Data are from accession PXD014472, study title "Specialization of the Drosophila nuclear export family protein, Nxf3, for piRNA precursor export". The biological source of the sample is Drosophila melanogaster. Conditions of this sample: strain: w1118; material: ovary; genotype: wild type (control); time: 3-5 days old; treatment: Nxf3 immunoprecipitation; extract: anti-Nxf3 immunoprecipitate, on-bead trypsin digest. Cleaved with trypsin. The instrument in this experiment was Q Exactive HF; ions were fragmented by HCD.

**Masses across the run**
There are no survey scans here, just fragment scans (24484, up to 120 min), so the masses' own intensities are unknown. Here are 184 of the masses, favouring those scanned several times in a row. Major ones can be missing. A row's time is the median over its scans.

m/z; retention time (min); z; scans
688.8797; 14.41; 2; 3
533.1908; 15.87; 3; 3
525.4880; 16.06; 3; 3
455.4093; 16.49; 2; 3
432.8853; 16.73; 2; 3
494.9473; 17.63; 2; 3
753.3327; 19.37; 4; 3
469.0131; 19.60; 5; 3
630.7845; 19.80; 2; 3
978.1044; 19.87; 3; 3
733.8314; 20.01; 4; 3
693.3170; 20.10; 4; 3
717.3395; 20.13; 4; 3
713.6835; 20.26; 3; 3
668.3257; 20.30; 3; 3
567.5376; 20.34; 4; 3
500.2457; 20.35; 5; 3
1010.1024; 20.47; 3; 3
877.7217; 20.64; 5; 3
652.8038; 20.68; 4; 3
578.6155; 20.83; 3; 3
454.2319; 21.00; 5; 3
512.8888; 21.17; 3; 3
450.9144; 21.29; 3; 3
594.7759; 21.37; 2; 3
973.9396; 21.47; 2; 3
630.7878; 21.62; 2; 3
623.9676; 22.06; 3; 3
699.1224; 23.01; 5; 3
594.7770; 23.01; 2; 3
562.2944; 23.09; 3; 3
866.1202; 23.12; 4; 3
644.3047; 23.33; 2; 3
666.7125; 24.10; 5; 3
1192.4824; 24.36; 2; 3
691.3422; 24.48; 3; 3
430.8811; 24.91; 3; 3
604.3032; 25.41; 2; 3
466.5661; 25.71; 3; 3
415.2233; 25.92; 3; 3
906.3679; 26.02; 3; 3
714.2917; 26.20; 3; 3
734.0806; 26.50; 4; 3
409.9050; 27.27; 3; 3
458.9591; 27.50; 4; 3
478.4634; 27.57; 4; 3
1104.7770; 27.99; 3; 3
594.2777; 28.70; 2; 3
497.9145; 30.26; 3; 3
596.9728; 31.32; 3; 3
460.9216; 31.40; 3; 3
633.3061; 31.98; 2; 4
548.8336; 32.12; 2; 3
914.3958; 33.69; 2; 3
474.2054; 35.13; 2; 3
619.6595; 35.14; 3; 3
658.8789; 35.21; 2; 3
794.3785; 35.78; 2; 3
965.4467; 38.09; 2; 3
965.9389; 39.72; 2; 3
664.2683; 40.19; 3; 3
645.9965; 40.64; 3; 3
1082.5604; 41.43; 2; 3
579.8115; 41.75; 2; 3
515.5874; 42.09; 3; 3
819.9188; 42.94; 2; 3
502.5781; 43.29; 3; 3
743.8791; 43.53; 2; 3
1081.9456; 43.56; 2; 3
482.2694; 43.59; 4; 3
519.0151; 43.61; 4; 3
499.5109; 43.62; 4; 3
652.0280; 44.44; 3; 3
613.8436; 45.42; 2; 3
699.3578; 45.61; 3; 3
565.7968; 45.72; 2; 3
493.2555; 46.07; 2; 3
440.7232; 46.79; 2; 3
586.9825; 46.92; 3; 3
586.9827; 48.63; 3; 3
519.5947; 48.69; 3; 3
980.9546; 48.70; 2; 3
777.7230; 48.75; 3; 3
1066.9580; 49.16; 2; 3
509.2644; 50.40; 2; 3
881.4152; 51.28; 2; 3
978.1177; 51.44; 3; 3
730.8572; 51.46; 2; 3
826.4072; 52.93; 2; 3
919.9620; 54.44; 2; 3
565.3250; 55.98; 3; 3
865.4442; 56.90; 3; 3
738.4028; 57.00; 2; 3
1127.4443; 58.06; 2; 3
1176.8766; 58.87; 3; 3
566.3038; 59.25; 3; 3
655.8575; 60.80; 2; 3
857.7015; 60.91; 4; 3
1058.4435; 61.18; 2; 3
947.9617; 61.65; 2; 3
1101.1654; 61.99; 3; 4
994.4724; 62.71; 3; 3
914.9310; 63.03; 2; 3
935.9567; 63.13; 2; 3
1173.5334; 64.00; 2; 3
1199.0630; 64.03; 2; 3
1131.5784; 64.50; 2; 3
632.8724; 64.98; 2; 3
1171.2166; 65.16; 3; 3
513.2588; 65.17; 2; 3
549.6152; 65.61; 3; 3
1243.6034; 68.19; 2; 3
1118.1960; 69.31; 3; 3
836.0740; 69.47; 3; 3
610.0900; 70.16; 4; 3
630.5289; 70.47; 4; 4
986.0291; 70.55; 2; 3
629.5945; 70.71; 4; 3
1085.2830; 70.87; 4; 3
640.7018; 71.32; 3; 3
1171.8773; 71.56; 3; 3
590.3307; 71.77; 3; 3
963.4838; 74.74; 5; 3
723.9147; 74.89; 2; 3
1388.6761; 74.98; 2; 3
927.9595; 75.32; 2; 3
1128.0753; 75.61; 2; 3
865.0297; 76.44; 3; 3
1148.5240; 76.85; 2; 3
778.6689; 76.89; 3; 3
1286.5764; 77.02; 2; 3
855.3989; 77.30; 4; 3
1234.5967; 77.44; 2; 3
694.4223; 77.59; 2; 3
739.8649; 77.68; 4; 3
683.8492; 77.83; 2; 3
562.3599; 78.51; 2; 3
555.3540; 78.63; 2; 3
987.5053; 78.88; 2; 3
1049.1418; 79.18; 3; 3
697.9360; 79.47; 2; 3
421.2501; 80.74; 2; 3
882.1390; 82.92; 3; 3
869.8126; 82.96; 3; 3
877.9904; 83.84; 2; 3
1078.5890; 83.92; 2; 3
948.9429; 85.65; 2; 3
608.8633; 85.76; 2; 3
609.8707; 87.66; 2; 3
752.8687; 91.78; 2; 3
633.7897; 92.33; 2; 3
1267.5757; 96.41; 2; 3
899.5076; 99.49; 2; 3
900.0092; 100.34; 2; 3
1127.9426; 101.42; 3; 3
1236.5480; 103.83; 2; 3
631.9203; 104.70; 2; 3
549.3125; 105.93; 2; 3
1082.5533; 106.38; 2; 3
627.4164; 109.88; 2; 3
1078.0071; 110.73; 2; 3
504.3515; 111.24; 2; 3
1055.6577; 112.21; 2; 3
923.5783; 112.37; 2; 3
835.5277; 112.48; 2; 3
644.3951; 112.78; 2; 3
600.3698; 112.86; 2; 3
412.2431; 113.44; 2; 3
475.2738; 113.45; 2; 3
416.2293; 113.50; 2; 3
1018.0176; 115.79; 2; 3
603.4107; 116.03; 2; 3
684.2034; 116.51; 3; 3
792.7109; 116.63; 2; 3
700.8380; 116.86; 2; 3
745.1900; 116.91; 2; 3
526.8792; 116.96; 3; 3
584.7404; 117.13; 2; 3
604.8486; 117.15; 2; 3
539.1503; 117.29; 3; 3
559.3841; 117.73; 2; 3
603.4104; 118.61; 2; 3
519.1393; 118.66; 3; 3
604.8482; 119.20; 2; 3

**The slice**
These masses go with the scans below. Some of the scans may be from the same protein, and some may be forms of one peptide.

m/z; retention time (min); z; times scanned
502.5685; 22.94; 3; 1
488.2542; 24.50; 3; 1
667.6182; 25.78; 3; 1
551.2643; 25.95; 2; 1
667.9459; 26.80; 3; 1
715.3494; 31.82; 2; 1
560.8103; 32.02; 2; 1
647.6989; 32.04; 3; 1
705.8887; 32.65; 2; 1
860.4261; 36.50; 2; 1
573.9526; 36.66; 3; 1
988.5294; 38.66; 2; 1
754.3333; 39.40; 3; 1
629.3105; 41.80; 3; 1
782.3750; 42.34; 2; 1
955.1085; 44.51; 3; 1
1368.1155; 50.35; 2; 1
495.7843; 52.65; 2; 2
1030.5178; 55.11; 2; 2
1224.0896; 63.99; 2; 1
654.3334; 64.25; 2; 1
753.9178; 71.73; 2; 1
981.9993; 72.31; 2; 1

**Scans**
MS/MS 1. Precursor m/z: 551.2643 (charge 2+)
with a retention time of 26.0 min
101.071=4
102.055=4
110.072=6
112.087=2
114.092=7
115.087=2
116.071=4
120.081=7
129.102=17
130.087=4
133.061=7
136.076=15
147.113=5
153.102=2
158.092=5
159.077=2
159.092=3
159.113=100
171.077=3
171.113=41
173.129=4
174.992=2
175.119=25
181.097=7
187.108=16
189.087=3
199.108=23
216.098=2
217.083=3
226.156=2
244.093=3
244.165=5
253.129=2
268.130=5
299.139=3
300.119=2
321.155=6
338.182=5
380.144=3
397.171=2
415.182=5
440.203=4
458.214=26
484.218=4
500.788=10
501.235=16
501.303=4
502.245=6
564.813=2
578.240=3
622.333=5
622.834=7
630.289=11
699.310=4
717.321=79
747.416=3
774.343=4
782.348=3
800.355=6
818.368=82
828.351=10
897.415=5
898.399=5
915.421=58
Best candidate: SVPTSEYYR 0.99
Ion assignments: 102.055: Imm-E | 112.087: Imm-R-NH3 | 136.076: Imm-Y | 158.092: y1-NH3 | 159.113: a2 | 171.077: int. TS-H2O | 171.113: int. PT-CO | 175.119: y1 | 181.097: int. PT-H2O | 187.108: b2 | 189.087: int. TS | 199.108: int. PT | 217.083: int. SE | 321.155: y2-NH3 | 338.182: y2 | 380.144: int. SEY | 415.182: int. PTSE | 458.214: y7++ | 484.218: y3-NH3 | 630.289: y4 | 699.310: y5-H2O | 717.321: y5 | 800.355: y6-H2O | 818.368: y6 | 897.415: y7-H2O | 898.399: y7-NH3 | 915.421: y7

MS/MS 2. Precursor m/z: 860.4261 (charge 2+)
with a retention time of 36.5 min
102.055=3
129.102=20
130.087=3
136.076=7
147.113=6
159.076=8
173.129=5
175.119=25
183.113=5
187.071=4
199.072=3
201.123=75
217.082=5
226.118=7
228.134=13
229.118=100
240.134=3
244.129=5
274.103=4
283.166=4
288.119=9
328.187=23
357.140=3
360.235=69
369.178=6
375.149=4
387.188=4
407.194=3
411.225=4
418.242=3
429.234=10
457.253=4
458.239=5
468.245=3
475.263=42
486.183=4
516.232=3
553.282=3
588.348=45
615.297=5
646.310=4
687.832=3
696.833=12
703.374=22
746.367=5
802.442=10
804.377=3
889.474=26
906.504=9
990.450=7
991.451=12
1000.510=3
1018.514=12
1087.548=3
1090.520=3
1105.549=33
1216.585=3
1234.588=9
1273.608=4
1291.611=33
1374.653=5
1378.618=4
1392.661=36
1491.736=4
Best candidate: DLVTGESESVDIN[+0.9840]GKR 0.99
Ion assignments: 102.055: Imm-E | 159.076: int. TG | 175.119: y1 | 187.071: int. GE | 199.072: int. ES-H2O | 201.123: a2 | 217.082: int. ES | 229.118: b2 | 274.103: int. GES | 288.119: int. TGE | 328.187: b3 | 360.235: y3 | 375.149: int. TGES | 387.188: int. VTGE | 411.225: b4-H2O | 429.234: b4 | 457.253: y4-H2O | 458.239: y4-NH3 | 468.245: b5-H2O | 475.263: y4 | 553.282: y10++ | 588.348: y5 | 615.297: b6 | 646.310: y12++ | 687.832: y13-H2O++ | 696.833: y13++ | 703.374: y6 | 746.367: y14++ | 802.442: y7 | 889.474: y8 | 1000.510: y9-H2O | 1018.514: y9 | 1105.549: y10 | 1216.585: y11-H2O | 1234.588: y11 | 1273.608: y12-H2O | 1291.611: y12 | 1374.653: y13-H2O | 1392.661: y13 | 1491.736: y14

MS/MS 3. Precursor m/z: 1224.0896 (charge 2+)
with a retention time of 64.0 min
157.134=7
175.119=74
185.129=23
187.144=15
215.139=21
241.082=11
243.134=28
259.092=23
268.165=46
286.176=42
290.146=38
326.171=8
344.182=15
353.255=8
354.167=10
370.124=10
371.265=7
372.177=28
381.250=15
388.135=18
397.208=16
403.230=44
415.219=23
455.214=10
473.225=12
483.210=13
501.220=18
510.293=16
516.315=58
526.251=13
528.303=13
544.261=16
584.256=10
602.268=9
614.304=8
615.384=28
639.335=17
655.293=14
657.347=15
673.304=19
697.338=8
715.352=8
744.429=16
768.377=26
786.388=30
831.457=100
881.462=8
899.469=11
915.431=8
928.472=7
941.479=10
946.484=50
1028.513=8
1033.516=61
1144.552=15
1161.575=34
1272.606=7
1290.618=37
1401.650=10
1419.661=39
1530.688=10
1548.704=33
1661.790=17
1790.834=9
Best candidate: unknown

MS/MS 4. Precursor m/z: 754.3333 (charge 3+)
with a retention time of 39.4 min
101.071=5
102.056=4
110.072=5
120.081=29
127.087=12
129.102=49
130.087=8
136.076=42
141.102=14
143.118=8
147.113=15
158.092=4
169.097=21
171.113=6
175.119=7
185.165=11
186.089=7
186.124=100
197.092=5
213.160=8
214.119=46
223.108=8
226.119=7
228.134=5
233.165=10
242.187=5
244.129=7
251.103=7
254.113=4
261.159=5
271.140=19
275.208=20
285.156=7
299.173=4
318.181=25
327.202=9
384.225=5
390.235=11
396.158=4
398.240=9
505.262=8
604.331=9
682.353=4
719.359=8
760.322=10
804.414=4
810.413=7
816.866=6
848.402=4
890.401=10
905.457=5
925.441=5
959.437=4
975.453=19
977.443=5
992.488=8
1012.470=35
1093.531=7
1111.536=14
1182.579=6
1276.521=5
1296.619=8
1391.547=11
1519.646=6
Best candidate: NVGIFIKDDS[+79.9663]DEEDVDDKK 0.90
Ion assignments: 102.056: Imm-E | 120.081: Imm-F | 129.102: y1-H2O | 130.087: y1-NH3 | 143.118: int. GI-CO | 147.113: y1 | 171.113: int. GI | 186.124: a2 | 197.092: b2-NH3 | 214.119: b2 | 233.165: int. IF-CO | 242.187: int. IK | 244.129: y4-H2O++ | 254.113: b3-NH3 | 261.159: int. IF | 271.140: b3 | 275.208: y2 | 318.181: int. GIF | 384.225: b4 | 390.235: y3 | 505.262: y4 | 604.331: y5 | 719.359: y6 | 760.322: y13-H3PO4++ | 816.866: y14-H3PO4++ | 848.402: y7 | 890.401: y15-H3PO4++ | 959.437: y8-H2O | 975.453: y17-H3PO4++ | 977.443: y8 | 1276.521: y11-H3PO4 | 1391.547: y12-H3PO4 | 1519.646: y13-H3PO4

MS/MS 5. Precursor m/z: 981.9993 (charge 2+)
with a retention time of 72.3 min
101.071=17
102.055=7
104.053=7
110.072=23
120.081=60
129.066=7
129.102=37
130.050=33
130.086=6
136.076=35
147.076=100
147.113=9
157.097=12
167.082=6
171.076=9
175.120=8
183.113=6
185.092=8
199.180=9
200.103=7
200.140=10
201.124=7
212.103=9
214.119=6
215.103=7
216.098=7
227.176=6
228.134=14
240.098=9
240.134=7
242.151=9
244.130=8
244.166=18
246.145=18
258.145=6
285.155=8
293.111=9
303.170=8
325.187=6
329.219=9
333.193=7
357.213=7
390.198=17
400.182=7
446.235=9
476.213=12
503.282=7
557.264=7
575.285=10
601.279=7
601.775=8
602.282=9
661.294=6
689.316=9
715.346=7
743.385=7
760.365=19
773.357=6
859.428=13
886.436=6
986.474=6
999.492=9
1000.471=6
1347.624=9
Best candidate: VDFGGVNAVDSSAQLLSGVQ 0.99
Ion assignments: 101.071: Imm-Q | 120.081: Imm-F | 129.066: y1-H2O | 129.102: int. GV-CO | 130.050: y1-NH3 | 147.076: y1 | 157.097: int. GV | 183.113: int. LS-H2O | 199.180: int. LL-CO | 200.103: int. AQ | 201.124: int. LS | 214.119: int. VN | 215.103: b2 | 227.176: int. LL | 228.134: y2-H2O | 240.134: int. LSG-H2O | 242.151: int. QL | 244.130: int. SGV | 246.145: y2 | 258.145: int. LSG | 285.155: y3-H2O | 303.170: y3 | 357.213: int. LSGV | 390.198: y4 | 400.182: int. NAVD | 476.213: b5 | 503.282: y5 | 557.264: b6-H2O | 575.285: b6 | 689.316: b7 | 760.365: b8 | 859.428: b9 | 1347.624: b14

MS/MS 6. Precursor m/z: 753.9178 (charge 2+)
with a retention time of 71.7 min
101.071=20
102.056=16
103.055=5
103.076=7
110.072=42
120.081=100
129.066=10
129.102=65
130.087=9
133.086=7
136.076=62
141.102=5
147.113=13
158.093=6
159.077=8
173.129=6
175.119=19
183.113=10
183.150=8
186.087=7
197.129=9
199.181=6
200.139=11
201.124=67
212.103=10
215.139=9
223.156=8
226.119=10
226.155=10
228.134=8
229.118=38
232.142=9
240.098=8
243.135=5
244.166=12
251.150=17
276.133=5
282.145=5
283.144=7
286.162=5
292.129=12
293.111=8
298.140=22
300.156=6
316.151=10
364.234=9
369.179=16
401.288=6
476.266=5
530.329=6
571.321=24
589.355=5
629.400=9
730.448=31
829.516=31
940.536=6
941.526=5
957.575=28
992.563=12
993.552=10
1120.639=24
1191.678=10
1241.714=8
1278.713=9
Best candidate: DLSAYQVTVELLR 0.99
Ion assignments: 101.071: Imm-Q | 102.056: Imm-E | 136.076: Imm-Y | 158.093: y1-NH3 | 159.077: int. SA | 175.119: y1 | 200.139: int. QV-CO | 201.124: a2 | 215.139: int. EL-CO | 228.134: int. QV | 229.118: b2 | 243.135: int. EL | 292.129: int. YQ | 298.140: b3-H2O | 316.151: b3 | 369.179: b4-H2O | 401.288: y3 | 530.329: y4 | 629.400: y5 | 730.448: y6 | 829.516: y7 | 957.575: y8 | 1120.639: y9 | 1191.678: y10 | 1278.713: y11

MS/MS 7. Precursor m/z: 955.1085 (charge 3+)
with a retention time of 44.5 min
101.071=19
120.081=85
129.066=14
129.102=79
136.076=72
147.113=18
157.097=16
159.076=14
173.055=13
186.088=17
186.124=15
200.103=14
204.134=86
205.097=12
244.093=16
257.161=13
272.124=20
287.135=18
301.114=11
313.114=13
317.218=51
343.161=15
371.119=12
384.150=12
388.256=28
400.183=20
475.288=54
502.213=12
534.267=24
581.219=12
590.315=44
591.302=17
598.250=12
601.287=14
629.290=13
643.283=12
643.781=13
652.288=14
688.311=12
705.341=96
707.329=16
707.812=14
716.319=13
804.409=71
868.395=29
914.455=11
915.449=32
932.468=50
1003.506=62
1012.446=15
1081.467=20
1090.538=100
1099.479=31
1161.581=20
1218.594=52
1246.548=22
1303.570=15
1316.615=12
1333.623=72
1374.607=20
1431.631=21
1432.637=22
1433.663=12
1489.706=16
Best candidate: KNAGYGGGYSGSFGAGVDGASAQVDDSALGK 0.99
Ion assignments: 101.071: Imm-Q | 120.081: Imm-F | 129.066: int. AG | 129.102: y1-H2O | 136.076: Imm-Y | 147.113: y1 | 157.097: int. GV | 159.076: int. AS | 173.055: int. DG | 186.088: int. NA | 186.124: y2-H2O | 200.103: int. AQ | 204.134: y2 | 205.097: int. FG | 244.093: int. DGA | 272.124: int. GVD | 287.135: int. SAQ | 317.218: y3 | 343.161: int. QVD | 388.256: y4 | 475.288: y5 | 534.267: b5 | 590.315: y6 | 601.287: y13-NH3++ | 643.283: b14-H2O++ | 643.781: b14-NH3++ | 652.288: b14++ | 688.311: b8-NH3 | 707.812: b16-NH3++ | 716.319: b16++ | 804.409: y8 | 868.395: b9 | 914.455: y9-H2O | 915.449: y9-NH3 | 932.468: y9 | 1003.506: y10 | 1012.446: b11 | 1081.467: b12-H2O | 1090.538: y11 | 1099.479: b12 | 1161.581: y12 | 1218.594: y13 | 1246.548: b13 | 1303.570: b14 | 1333.623: y14 | 1374.607: b15 | 1431.631: b16 | 1432.637: b16 isotope | 1489.706: y16

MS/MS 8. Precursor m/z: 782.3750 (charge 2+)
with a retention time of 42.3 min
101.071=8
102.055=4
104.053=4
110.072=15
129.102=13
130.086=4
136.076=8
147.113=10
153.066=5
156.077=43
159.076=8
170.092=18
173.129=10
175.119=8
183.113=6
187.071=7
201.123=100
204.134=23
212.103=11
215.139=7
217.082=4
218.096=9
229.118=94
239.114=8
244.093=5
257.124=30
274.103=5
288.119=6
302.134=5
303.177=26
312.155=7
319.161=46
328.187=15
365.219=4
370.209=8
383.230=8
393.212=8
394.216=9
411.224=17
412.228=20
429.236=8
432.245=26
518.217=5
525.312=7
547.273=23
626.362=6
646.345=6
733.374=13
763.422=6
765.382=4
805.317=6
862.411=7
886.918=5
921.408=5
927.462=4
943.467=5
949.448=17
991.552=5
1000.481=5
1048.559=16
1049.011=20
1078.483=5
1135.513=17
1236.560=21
Compared with scan 2, the neutral mass is about 156.10 Da lighter. Shared peaks include scan 2's b2, b3 and b4. Moved by the same mass: that scan's y3 to 204.134 (y2 here), y4 to 319.161 (y3 here), y5 to 432.245 (y4 here), y6 to 547.273 (y5 here), y7 to 646.345 (y6 here).
Best candidate: DLVTGESESVDIN[+0.9840]GK 0.99
Ion assignments: 102.055: Imm-E | 129.102: y1-H2O | 130.086: y1-NH3 | 147.113: y1 | 159.076: int. TG | 187.071: int. GE | 201.123: a2 | 204.134: y2 | 217.082: int. ES | 229.118: b2 | 274.103: int. GES | 288.119: int. TGE | 302.134: y3-NH3 | 319.161: y3 | 328.187: b3 | 411.224: b4-H2O | 429.236: b4 | 432.245: y4 | 547.273: y5 | 646.345: y6 | 733.374: y7 | 862.411: y8 | 949.448: y9 | 1078.483: y10 | 1135.513: y11 | 1236.560: y12

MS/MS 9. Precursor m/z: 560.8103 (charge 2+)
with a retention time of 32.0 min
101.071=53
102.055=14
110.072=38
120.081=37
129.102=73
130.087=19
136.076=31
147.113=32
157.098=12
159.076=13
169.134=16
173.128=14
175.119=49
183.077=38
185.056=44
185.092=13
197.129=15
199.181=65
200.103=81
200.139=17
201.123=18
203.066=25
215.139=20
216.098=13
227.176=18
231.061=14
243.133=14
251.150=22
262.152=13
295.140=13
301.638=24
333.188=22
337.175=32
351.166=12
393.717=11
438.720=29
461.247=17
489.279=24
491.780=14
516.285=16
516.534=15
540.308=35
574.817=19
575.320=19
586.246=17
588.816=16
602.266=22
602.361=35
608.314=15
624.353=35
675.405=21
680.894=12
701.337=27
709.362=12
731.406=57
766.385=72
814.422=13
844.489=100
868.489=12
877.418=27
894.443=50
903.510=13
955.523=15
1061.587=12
Best candidate: LLQGTFQASR 0.99
Ion assignments: 101.071: Imm-Q | 120.081: Imm-F | 175.119: y1 | 199.181: a2 | 227.176: b2 | 262.152: y2 | 333.188: y3 | 438.720: y8-H2O++ | 461.247: y4 | 608.314: y5 | 709.362: y6 | 766.385: y7 | 877.418: y8-NH3 | 894.443: y8

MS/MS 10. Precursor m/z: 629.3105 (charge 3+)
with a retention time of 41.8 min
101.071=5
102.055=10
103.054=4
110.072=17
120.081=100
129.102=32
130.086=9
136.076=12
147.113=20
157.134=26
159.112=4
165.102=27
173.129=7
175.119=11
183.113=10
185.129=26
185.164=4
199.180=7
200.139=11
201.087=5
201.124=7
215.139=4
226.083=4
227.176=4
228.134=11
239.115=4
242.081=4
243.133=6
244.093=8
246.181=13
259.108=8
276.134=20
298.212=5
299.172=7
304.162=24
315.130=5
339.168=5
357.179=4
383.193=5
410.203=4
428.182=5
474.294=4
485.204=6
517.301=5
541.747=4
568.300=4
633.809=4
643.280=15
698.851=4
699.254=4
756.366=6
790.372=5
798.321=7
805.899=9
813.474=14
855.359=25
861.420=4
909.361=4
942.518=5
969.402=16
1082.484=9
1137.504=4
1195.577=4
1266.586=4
Best candidate: FQVDSETHEPLEVEVK 0.99
Ion assignments: 101.071: Imm-Q | 102.055: Imm-E | 110.072: Imm-H | 120.081: Imm-F | 129.102: y1-H2O | 130.086: y1-NH3 | 147.113: y1 | 246.181: y2 | 259.108: b2-NH3 | 276.134: b2 | 474.294: y4 | 568.300: int. PLEVE | 698.851: y12++ | 805.899: y14++ | 813.474: y7 | 942.518: y8

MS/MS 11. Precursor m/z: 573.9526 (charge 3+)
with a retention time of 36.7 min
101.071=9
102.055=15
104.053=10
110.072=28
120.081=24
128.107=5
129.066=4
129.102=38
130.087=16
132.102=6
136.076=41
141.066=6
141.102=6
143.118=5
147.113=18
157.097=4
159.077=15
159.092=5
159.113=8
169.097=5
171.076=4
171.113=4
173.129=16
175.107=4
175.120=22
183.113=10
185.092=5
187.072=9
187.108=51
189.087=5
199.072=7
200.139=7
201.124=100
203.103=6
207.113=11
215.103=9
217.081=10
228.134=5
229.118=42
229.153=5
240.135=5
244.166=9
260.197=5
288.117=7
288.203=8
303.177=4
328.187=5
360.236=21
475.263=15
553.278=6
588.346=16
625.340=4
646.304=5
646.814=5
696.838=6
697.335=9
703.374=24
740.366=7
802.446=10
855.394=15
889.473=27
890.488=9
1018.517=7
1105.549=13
The same neutral mass as scan 2, in a different charge state and at about the same time. Shared peaks include that scan's y6, y7, y8, y9, y10, y10++, y12++ and y13++.
Best candidate: DLVTGESESVDIN[+0.9840]GKR 0.99
Ion assignments: 102.055: Imm-E | 175.120: y1 | 201.124: a2 | 229.118: b2 | 288.117: int. TGE | 328.187: b3 | 360.236: y3 | 475.263: y4 | 553.278: y10++ | 588.346: y5 | 646.304: y12++ | 696.838: y13++ | 697.335: y13++ isotope | 703.374: y6 | 802.446: y7 | 889.473: y8 | 1018.517: y9 | 1105.549: y10

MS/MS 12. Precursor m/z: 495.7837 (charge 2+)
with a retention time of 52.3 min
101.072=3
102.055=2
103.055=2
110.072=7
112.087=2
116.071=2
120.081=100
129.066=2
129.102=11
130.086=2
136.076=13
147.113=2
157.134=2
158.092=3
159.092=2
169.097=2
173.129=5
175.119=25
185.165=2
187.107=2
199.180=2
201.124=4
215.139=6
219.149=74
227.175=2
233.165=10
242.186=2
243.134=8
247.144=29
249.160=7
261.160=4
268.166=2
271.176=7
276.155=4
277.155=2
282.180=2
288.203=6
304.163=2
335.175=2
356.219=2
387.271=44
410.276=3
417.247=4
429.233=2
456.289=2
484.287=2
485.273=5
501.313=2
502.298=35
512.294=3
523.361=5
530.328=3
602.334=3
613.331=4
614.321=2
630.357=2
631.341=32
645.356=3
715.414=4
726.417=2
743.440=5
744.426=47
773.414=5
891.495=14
Best candidate: VFLNQLEK 0.70 or another sequence or form 0.30
Ion assignments: 101.072: Imm-Q | 102.055: Imm-E | 120.081: Imm-F | 129.102: y1-H2O | 130.086: y1-NH3 | 147.113: y1 | 215.139: int. LE-CO | 219.149: a2 | 233.165: int. FL-CO | 243.134: int. LE | 247.144: b2 | 261.160: int. FL | 276.155: y2 | 602.334: b5 | 613.331: y5-H2O | 614.321: y5-NH3 | 631.341: y5 | 715.414: b6 | 726.417: y6-H2O | 744.426: y6 | 891.495: y7

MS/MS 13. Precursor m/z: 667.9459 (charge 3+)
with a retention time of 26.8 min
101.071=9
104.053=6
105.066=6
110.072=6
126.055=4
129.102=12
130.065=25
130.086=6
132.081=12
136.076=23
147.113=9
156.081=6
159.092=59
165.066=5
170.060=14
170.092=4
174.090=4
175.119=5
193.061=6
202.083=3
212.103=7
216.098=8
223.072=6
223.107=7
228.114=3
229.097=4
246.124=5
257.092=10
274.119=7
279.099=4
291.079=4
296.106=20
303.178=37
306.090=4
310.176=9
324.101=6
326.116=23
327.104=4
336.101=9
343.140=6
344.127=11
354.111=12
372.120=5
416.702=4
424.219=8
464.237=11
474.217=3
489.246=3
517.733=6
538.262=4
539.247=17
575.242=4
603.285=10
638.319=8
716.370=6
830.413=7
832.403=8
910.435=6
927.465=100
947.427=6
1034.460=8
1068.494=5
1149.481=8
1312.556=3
Best candidate: WSSQNSYDSN[+0.9840]GHVN[+0.9840]NYK 0.95
Ion assignments: 101.071: Imm-Q | 110.072: Imm-H | 129.102: y1-H2O | 130.086: y1-NH3 | 136.076: Imm-Y | 147.113: y1 | 159.092: Imm-W | 246.124: a2 | 274.119: b2 | 310.176: y2 | 343.140: b3-H2O | 416.702: y7++ | 424.219: y3 | 474.217: y8++ | 517.733: y9++ | 539.247: y4 | 575.242: y10++ | 638.319: y5 | 832.403: y7 | 947.427: y8 | 1034.460: y9 | 1149.481: y10 | 1312.556: y11

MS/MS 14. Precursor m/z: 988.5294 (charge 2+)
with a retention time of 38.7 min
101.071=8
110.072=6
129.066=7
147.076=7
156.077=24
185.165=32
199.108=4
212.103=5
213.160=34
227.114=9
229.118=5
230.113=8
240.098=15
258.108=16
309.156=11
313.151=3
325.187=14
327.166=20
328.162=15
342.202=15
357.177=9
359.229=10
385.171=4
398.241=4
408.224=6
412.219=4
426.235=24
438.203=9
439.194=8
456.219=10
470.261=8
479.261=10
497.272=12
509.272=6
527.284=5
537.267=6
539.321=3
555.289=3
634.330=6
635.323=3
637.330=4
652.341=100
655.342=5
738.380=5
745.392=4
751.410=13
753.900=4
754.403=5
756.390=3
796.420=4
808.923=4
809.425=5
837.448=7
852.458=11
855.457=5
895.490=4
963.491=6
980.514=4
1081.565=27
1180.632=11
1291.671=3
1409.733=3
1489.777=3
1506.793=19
Best candidate: IVEQPTQVTQTVPVQTAH 0.99
Ion assignments: 101.071: Imm-Q | 110.072: Imm-H | 156.077: y1 | 185.165: a2 | 199.108: int. PT | 212.103: int. TQ-H2O | 213.160: b2 | 227.114: y2 | 229.118: int. VE | 230.113: int. TQ | 240.098: int. EQ-H2O | 258.108: int. EQ | 309.156: int. QPT-H2O | 325.187: int. PVQ | 327.166: int. QPT | 328.162: y3 | 342.202: b3 | 357.177: int. VEQ | 426.235: int. PTQV | 439.194: y4-NH3 | 456.219: y4 | 470.261: b4 | 497.272: int. PVQTA | 527.284: int. PTQVT | 555.289: y5 | 634.330: y6-H2O | 652.341: y6 | 655.342: int. PTQVTQ | 745.392: y14-NH3++ | 751.410: y7 | 753.900: y14++ | 754.403: y14++ isotope | 796.420: b7 | 808.923: y15-H2O++ | 809.425: y15-H2O++ isotope | 852.458: y8 | 895.490: b8 | 963.491: y9-NH3 | 980.514: y9 | 1081.565: y10 | 1180.632: y11 | 1291.671: y12-NH3 | 1409.733: y13 | 1489.777: y14-NH3 | 1506.793: y14

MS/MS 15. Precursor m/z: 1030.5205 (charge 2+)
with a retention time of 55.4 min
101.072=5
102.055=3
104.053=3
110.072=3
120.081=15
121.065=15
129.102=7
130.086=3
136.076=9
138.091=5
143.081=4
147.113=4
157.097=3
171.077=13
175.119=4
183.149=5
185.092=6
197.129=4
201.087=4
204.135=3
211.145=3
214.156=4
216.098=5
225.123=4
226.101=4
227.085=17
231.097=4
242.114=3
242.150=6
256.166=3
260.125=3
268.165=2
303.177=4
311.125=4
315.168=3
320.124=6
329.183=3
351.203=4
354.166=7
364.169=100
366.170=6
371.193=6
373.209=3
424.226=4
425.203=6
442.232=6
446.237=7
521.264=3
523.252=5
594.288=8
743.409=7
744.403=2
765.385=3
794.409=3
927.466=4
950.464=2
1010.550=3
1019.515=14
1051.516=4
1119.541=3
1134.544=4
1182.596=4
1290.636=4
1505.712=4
Best candidate: QLEAISQGVDPQTVAGDFGK 0.99
Ion assignments: 101.072: a1 | 102.055: Imm-E | 120.081: Imm-F | 129.102: y1-H2O | 130.086: y1-NH3 | 147.113: y1 | 204.135: y2 | 214.156: a2 | 225.123: b2-NH3 | 242.150: b2 | 320.124: int. GDF | 329.183: int. ISQ | 351.203: y3 | 354.166: b3-NH3 | 371.193: b3 | 425.203: b4-NH3 | 442.232: b4 | 523.252: y5 | 594.288: y6 | 794.409: y8 | 1019.515: y10 | 1134.544: y11 | 1290.636: y13 | 1505.712: y15

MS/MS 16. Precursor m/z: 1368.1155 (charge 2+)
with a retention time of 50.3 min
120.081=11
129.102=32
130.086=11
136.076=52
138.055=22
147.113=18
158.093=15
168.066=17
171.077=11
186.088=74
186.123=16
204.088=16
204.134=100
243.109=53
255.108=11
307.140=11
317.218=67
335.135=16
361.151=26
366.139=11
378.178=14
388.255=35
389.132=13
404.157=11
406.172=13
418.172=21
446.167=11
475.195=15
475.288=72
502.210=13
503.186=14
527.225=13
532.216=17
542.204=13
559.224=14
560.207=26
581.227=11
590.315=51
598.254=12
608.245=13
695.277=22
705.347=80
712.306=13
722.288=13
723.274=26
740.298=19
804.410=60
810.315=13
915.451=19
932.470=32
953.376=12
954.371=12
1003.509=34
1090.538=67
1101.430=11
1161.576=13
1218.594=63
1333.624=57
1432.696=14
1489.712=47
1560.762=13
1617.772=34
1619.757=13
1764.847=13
Against scan 7, this peptide measures about 128.09 Da lighter. Recurring here: scan 7's y8, y9, y10, y11, y12, y13, y14 and y16. Moved by the same mass: that scan's b5 to 406.172 (b4 here), b9 to 740.298 (b8 here).
Best candidate: NAGYGGGYSGSFGAGVDGASAQVDDSALGK 0.99
Ion assignments: 120.081: Imm-F | 129.102: y1-H2O | 130.086: y1-NH3 | 136.076: Imm-Y | 147.113: y1 | 158.093: a2 | 186.088: b2 | 186.123: y2-H2O | 204.134: y2 | 243.109: b3 | 317.218: y3 | 335.135: int. GYGG | 378.178: a4 | 388.255: y4 | 389.132: int. DDSA | 406.172: b4 | 446.167: b5-NH3 | 475.288: y5 | 502.210: b6-H2O | 503.186: b6-NH3 | 559.224: b7-H2O | 560.207: b7-NH3 | 590.315: y6 | 705.347: y7 | 712.306: a8 | 722.288: b8-H2O | 723.274: b8-NH3 | 740.298: b8 | 804.410: y8 | 932.470: y9 | 953.376: b11-H2O | 1003.509: y10 | 1090.538: y11 | 1101.430: b12-NH3 | 1161.576: y12 | 1218.594: y13 | 1333.624: y14 | 1432.696: y15 | 1489.712: y16 | 1560.762: y17 | 1617.772: y18 | 1764.847: y19

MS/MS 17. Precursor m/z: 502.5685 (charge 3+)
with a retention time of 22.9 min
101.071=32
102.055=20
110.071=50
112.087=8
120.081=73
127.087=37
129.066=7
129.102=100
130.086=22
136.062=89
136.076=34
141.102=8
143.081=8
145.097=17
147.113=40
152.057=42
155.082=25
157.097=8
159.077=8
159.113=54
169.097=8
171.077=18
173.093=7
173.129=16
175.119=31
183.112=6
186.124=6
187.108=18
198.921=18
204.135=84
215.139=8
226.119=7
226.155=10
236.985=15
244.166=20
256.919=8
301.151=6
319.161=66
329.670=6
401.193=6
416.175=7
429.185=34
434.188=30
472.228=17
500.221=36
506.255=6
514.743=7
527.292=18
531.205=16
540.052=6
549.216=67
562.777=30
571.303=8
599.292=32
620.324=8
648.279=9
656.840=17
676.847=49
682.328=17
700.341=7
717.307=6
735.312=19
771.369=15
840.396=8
Best candidate: AGYHAVTASVDDN[+0.9840]GK 0.99
Ion assignments: 101.071: a2 | 110.071: Imm-H | 129.066: b2 | 129.102: y1-H2O | 130.086: y1-NH3 | 136.076: Imm-Y | 145.097: int. TA-CO | 147.113: y1 | 155.082: int. TA-H2O | 159.077: int. AS | 173.093: int. TA | 186.124: y2-H2O | 187.108: y2-NH3 | 204.135: y2 | 301.151: y3-H2O | 319.161: y3 | 401.193: a4 | 416.175: y4-H2O | 429.185: b4 | 434.188: y4 | 472.228: a5 | 500.221: b5 | 531.205: y5-H2O | 549.216: y5 | 599.292: b6 | 648.279: y6 | 682.328: b7-H2O | 700.341: b7 | 717.307: y7-H2O | 735.312: y7 | 771.369: b8 | 840.396: b9-H2O

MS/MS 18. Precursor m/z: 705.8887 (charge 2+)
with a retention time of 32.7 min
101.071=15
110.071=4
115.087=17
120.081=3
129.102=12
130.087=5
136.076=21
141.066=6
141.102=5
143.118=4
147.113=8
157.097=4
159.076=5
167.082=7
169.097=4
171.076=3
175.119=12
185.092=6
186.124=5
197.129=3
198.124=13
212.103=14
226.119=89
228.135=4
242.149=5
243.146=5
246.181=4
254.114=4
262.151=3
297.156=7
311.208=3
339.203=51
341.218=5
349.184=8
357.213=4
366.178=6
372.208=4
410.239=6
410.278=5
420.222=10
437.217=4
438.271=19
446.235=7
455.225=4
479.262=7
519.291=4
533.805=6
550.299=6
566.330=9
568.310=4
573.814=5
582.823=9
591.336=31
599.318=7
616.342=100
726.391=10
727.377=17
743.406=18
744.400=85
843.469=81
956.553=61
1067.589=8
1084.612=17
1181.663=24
Best candidate: ASAPQLVQPVASSR 0.99
Ion assignments: 101.071: Imm-Q | 141.066: b2-H2O | 141.102: int. AP-CO | 159.076: b2 | 169.097: int. AP | 175.119: y1 | 197.129: int. PV | 198.124: int. PQ-CO | 212.103: b3-H2O | 226.119: int. PQ | 228.135: int. VQ | 242.149: int. QL | 262.151: y2 | 297.156: int. APQ | 339.203: int. PQL | 341.218: int. QLV | 349.184: y3 | 410.239: int. APQL | 420.222: y4 | 437.217: b5-H2O | 438.271: int. PQLV | 455.225: b5 | 519.291: y5 | 533.805: y10-H2O++ | 550.299: b6-H2O | 566.330: int. PQLVQ | 568.310: b6 | 582.823: y11-NH3++ | 591.336: y11++ | 599.318: y6-NH3 | 616.342: y6 | 726.391: y7-H2O | 727.377: y7-NH3 | 744.400: y7 | 843.469: y8 | 956.553: y9 | 1067.589: y10-NH3 | 1084.612: y10 | 1181.663: y11

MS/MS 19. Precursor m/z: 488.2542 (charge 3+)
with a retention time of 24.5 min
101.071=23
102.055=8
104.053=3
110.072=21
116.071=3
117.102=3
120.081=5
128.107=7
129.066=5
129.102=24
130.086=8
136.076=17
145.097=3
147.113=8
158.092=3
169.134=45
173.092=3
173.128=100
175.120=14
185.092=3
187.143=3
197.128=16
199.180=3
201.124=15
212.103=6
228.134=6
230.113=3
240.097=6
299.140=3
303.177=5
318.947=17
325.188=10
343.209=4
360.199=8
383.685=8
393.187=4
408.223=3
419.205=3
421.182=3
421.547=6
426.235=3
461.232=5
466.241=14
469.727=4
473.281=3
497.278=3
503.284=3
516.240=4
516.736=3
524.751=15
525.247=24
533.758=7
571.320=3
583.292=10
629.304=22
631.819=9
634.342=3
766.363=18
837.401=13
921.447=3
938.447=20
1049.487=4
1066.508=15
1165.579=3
Best candidate: TVPVQTAHYYQR 0.99
Ion assignments: 101.071: Imm-Q | 110.072: Imm-H | 136.076: Imm-Y | 145.097: int. TA-CO | 158.092: y1-NH3 | 169.134: int. VP-CO | 173.092: int. TA | 173.128: a2 | 175.120: y1 | 197.128: int. VP | 201.124: b2 | 212.103: int. QT-H2O | 228.134: int. VQ | 230.113: int. QT | 303.177: y2 | 325.188: int. PVQ | 383.685: y5++ | 419.205: y6++ | 421.547: y10+++ | 426.235: int. PVQT | 466.241: y3 | 469.727: y7++ | 524.751: y8-H2O++ | 525.247: y8-NH3++ | 533.758: y8++ | 583.292: y9++ | 629.304: y4 | 631.819: y10++ | 766.363: y5 | 837.401: y6 | 938.447: y7 | 1049.487: y8-NH3 | 1066.508: y8 | 1165.579: y9

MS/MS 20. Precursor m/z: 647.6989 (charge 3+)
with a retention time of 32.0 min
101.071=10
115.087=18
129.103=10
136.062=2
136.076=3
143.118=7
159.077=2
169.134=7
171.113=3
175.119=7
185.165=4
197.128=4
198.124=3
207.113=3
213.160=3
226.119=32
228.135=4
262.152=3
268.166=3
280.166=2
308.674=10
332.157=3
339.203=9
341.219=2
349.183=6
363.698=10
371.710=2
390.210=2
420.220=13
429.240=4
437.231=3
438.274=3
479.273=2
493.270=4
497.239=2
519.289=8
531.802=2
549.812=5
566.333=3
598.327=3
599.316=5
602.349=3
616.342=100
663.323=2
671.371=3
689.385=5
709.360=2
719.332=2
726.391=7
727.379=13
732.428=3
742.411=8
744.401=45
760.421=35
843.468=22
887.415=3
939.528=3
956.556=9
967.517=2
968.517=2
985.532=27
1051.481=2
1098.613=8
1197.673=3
Relative to scan 18, the neutral mass is about 530.31 Da heavier. Recurring here: that scan's y2, y3, y4, y5, y6, y7, y8 and y9. Moved by the same mass: that scan's b2 to 689.385 (b7 here), b5 to 985.532 (b10 here), b6 to 1098.613 (b11 here).
Best candidate: KVTTTASAPQLVQPVASSR 0.99
Ion assignments: 101.071: Imm-Q | 143.118: int. VA-CO | 159.077: int. AS | 169.134: int. PV-CO | 171.113: int. VA | 175.119: y1 | 185.165: int. LV-CO | 197.128: int. PV | 198.124: int. PQ-CO | 213.160: int. LV | 226.119: int. PQ | 228.135: int. VQ | 262.152: y2 | 268.166: int. PVA | 308.674: y6++ | 332.157: y3-NH3 | 339.203: int. PQL | 341.219: int. QLV | 349.183: y3 | 363.698: y7-H2O++ | 371.710: b8-H2O++ | 420.220: y4 | 429.240: b9++ | 438.274: int. PQLV | 493.270: b10++ | 519.289: y5 | 549.812: b11++ | 566.333: int. PQLVQ | 598.327: y6-H2O | 599.316: y6-NH3 | 602.349: b6 | 616.342: y6 | 671.371: b7-H2O | 689.385: b7 | 726.391: y7-H2O | 727.379: y7-NH3 | 732.428: a8 | 742.411: b8-H2O | 744.401: y7 | 760.421: b8 | 843.468: y8 | 939.528: y9-NH3 | 956.556: y9 | 967.517: b10-H2O | 968.517: b10-H2O isotope | 985.532: b10 | 1098.613: b11

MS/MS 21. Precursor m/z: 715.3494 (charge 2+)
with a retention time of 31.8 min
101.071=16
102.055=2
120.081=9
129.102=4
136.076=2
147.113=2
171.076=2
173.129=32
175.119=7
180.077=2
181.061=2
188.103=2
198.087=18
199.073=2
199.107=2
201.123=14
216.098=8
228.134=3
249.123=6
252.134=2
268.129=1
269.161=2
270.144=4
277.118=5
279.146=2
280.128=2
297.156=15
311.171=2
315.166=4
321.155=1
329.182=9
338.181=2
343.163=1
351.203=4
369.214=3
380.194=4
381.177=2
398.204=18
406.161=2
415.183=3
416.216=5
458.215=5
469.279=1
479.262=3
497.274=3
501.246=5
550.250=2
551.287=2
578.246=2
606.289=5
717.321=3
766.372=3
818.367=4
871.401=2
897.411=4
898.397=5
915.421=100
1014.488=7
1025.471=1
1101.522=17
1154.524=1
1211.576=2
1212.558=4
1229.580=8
Against scan 1, the neutral mass is about 328.17 Da heavier. The peaks in common include that scan's y1, y2, y5, y6, y7 and y7++.
Best candidate: TVQSVPTSEYYR 0.99
Ion assignments: 101.071: Imm-Q | 102.055: Imm-E | 136.076: Imm-Y | 173.129: a2 | 175.119: y1 | 188.103: int. QS-CO | 198.087: int. QS-H2O | 199.107: int. PT | 201.123: b2 | 216.098: int. QS | 228.134: int. VQ | 297.156: int. VQS-H2O | 311.171: b3-H2O | 315.166: int. VQS | 321.155: y2-NH3 | 329.182: b3 | 338.181: y2 | 398.204: b4-H2O | 415.183: int. PTSE | 416.216: b4 | 458.215: y7++ | 497.274: b5-H2O | 501.246: y3 | 578.246: int. PTSEY | 606.289: y10-H2O++ | 717.321: y5 | 818.367: y6 | 897.411: y7-H2O | 898.397: y7-NH3 | 915.421: y7 | 1014.488: y8 | 1101.522: y9 | 1211.576: y10-H2O | 1212.558: y10-NH3 | 1229.580: y10

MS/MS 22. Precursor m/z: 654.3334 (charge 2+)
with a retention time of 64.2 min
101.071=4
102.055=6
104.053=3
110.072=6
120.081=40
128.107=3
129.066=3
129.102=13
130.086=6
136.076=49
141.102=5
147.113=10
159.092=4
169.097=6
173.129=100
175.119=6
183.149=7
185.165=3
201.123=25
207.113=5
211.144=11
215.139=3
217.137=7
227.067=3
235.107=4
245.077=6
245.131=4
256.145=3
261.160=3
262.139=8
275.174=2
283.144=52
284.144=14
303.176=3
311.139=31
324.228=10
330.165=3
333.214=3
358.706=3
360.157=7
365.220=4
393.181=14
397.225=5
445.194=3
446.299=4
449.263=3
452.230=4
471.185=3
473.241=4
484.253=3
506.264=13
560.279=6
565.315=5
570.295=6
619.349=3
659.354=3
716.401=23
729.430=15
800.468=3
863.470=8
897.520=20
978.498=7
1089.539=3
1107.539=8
Best candidate: SLEDFPLLMDK 0.99
Ion assignments: 102.055: Imm-E | 104.053: Imm-M | 120.081: Imm-F | 129.102: y1-H2O | 130.086: y1-NH3 | 147.113: y1 | 173.129: a2 | 183.149: int. PL-CO | 201.123: b2 | 211.144: int. PL | 227.067: int. ED-H2O | 245.077: int. ED | 245.131: int. FP | 262.139: y2 | 324.228: int. PLL | 330.165: b3 | 358.706: y6++ | 360.157: int. DFP | 393.181: y3 | 445.194: b4 | 473.241: int. DFPL | 506.264: y4 | 570.295: int. PLLMD | 619.349: y5 | 716.401: y6 | 863.470: y7 | 978.498: y8 | 1089.539: y9-H2O | 1107.539: y9

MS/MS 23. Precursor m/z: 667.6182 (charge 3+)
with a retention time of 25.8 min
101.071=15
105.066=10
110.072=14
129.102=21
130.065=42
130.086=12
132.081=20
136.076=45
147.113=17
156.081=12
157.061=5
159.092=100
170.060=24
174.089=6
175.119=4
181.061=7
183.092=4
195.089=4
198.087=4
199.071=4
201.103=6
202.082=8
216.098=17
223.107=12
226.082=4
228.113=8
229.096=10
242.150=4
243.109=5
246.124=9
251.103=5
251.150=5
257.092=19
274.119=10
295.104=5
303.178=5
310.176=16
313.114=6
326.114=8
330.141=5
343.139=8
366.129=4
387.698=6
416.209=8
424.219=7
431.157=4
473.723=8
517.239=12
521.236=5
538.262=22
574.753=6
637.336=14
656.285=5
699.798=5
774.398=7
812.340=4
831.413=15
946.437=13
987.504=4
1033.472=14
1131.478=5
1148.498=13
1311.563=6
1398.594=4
Relative to scan 13, the neutral mass is about 0.98 Da lighter. Recurring here: that scan's b2, y1, y2 and y3. Shifted by that mass, divided by the ion's charge: scan 13's y4 to 538.262, y5 to 637.336, y7 to 831.413, y7++ to 416.209, y8 to 946.437.
Best candidate: WSSQNSYDSN[+0.9840]GHVNNYK 0.99
Ion assignments: 101.071: Imm-Q | 110.072: Imm-H | 129.102: y1-H2O | 130.086: y1-NH3 | 136.076: Imm-Y | 147.113: y1 | 159.092: Imm-W | 174.089: int. NS-CO | 195.089: int. GH | 198.087: int. SQ-H2O | 202.082: int. NS | 216.098: int. SQ | 223.107: int. SY-CO | 243.109: int. QN | 246.124: a2 | 251.103: int. SY | 274.119: b2 | 310.176: y2 | 330.141: int. SQN | 343.139: b3-H2O | 366.129: int. SYD | 387.698: y6++ | 416.209: y7++ | 424.219: y3 | 473.723: y8++ | 517.239: y9++ | 521.236: y4-NH3 | 538.262: y4 | 574.753: y10++ | 637.336: y5 | 656.285: y11++ | 699.798: y12++ | 812.340: y14-NH3++ | 831.413: y7 | 946.437: y8 | 1033.472: y9 | 1131.478: y10-NH3 | 1148.498: y10 | 1311.563: y11 | 1398.594: y12

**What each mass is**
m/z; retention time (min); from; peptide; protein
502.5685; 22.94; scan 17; AGYHAVTASVDDN[+0.9840]GK; fon
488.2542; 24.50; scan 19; TVPVQTAHYYQR; fon
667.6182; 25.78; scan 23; WSSQNSYDSN[+0.9840]GHVNNYK; fon
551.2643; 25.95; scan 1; SVPTSEYYR; fon
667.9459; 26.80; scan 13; WSSQNSYDSN[+0.9840]GHVN[+0.9840]NYK; fon
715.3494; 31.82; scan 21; TVQSVPTSEYYR; fon
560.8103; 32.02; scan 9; LLQGTFQASR; Dis3-RA
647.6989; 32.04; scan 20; KVTTTASAPQLVQPVASSR; fon
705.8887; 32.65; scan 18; ASAPQLVQPVASSR; fon
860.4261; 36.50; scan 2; DLVTGESESVDIN[+0.9840]GKR; fon
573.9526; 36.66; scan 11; DLVTGESESVDIN[+0.9840]GKR; fon
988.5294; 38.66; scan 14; IVEQPTQVTQTVPVQTAH; fon
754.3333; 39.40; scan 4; NVGIFIKDDS[+79.9663]DEEDVDDKK; dre4
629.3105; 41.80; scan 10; FQVDSETHEPLEVEVK; Dis3-RA
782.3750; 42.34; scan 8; DLVTGESESVDIN[+0.9840]GK; fon
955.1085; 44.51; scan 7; KNAGYGGGYSGSFGAGVDGASAQVDDSALGK; fon
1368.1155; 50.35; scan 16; NAGYGGGYSGSFGAGVDGASAQVDDSALGK; fon
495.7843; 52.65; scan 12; VFLNQLEK (uncertain); -
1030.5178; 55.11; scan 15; QLEAISQGVDPQTVAGDFGK; eIF3l
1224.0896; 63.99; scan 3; not assigned; -
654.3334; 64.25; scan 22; SLEDFPLLMDK; Dis3-RA
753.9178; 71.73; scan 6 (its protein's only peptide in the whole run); DLSAYQVTVELLR; LD21269p (Q9VSI1) (rests on one peptide)
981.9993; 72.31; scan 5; VDFGGVNAVDSSAQLLSGVQ; fon

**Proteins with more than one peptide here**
- Scans 1, 2, 5, 7, 8, 11, 13, 14, 16, 17, 18, 19, 20, 21 and 23: 13 peptides of Fondue, isoform B (fon, Q9VIX7). These scans cover residues 47-77, 205-236, 265-305 and 522-569 of its 577 residues.
- Scans 9, 10 and 22: 3 peptides of Exosome complex exonuclease RRP44 (Dis3-RA, I1WYH0). These scans cover residues 229-239, 273-282 and 669-684 of its 1005 residues.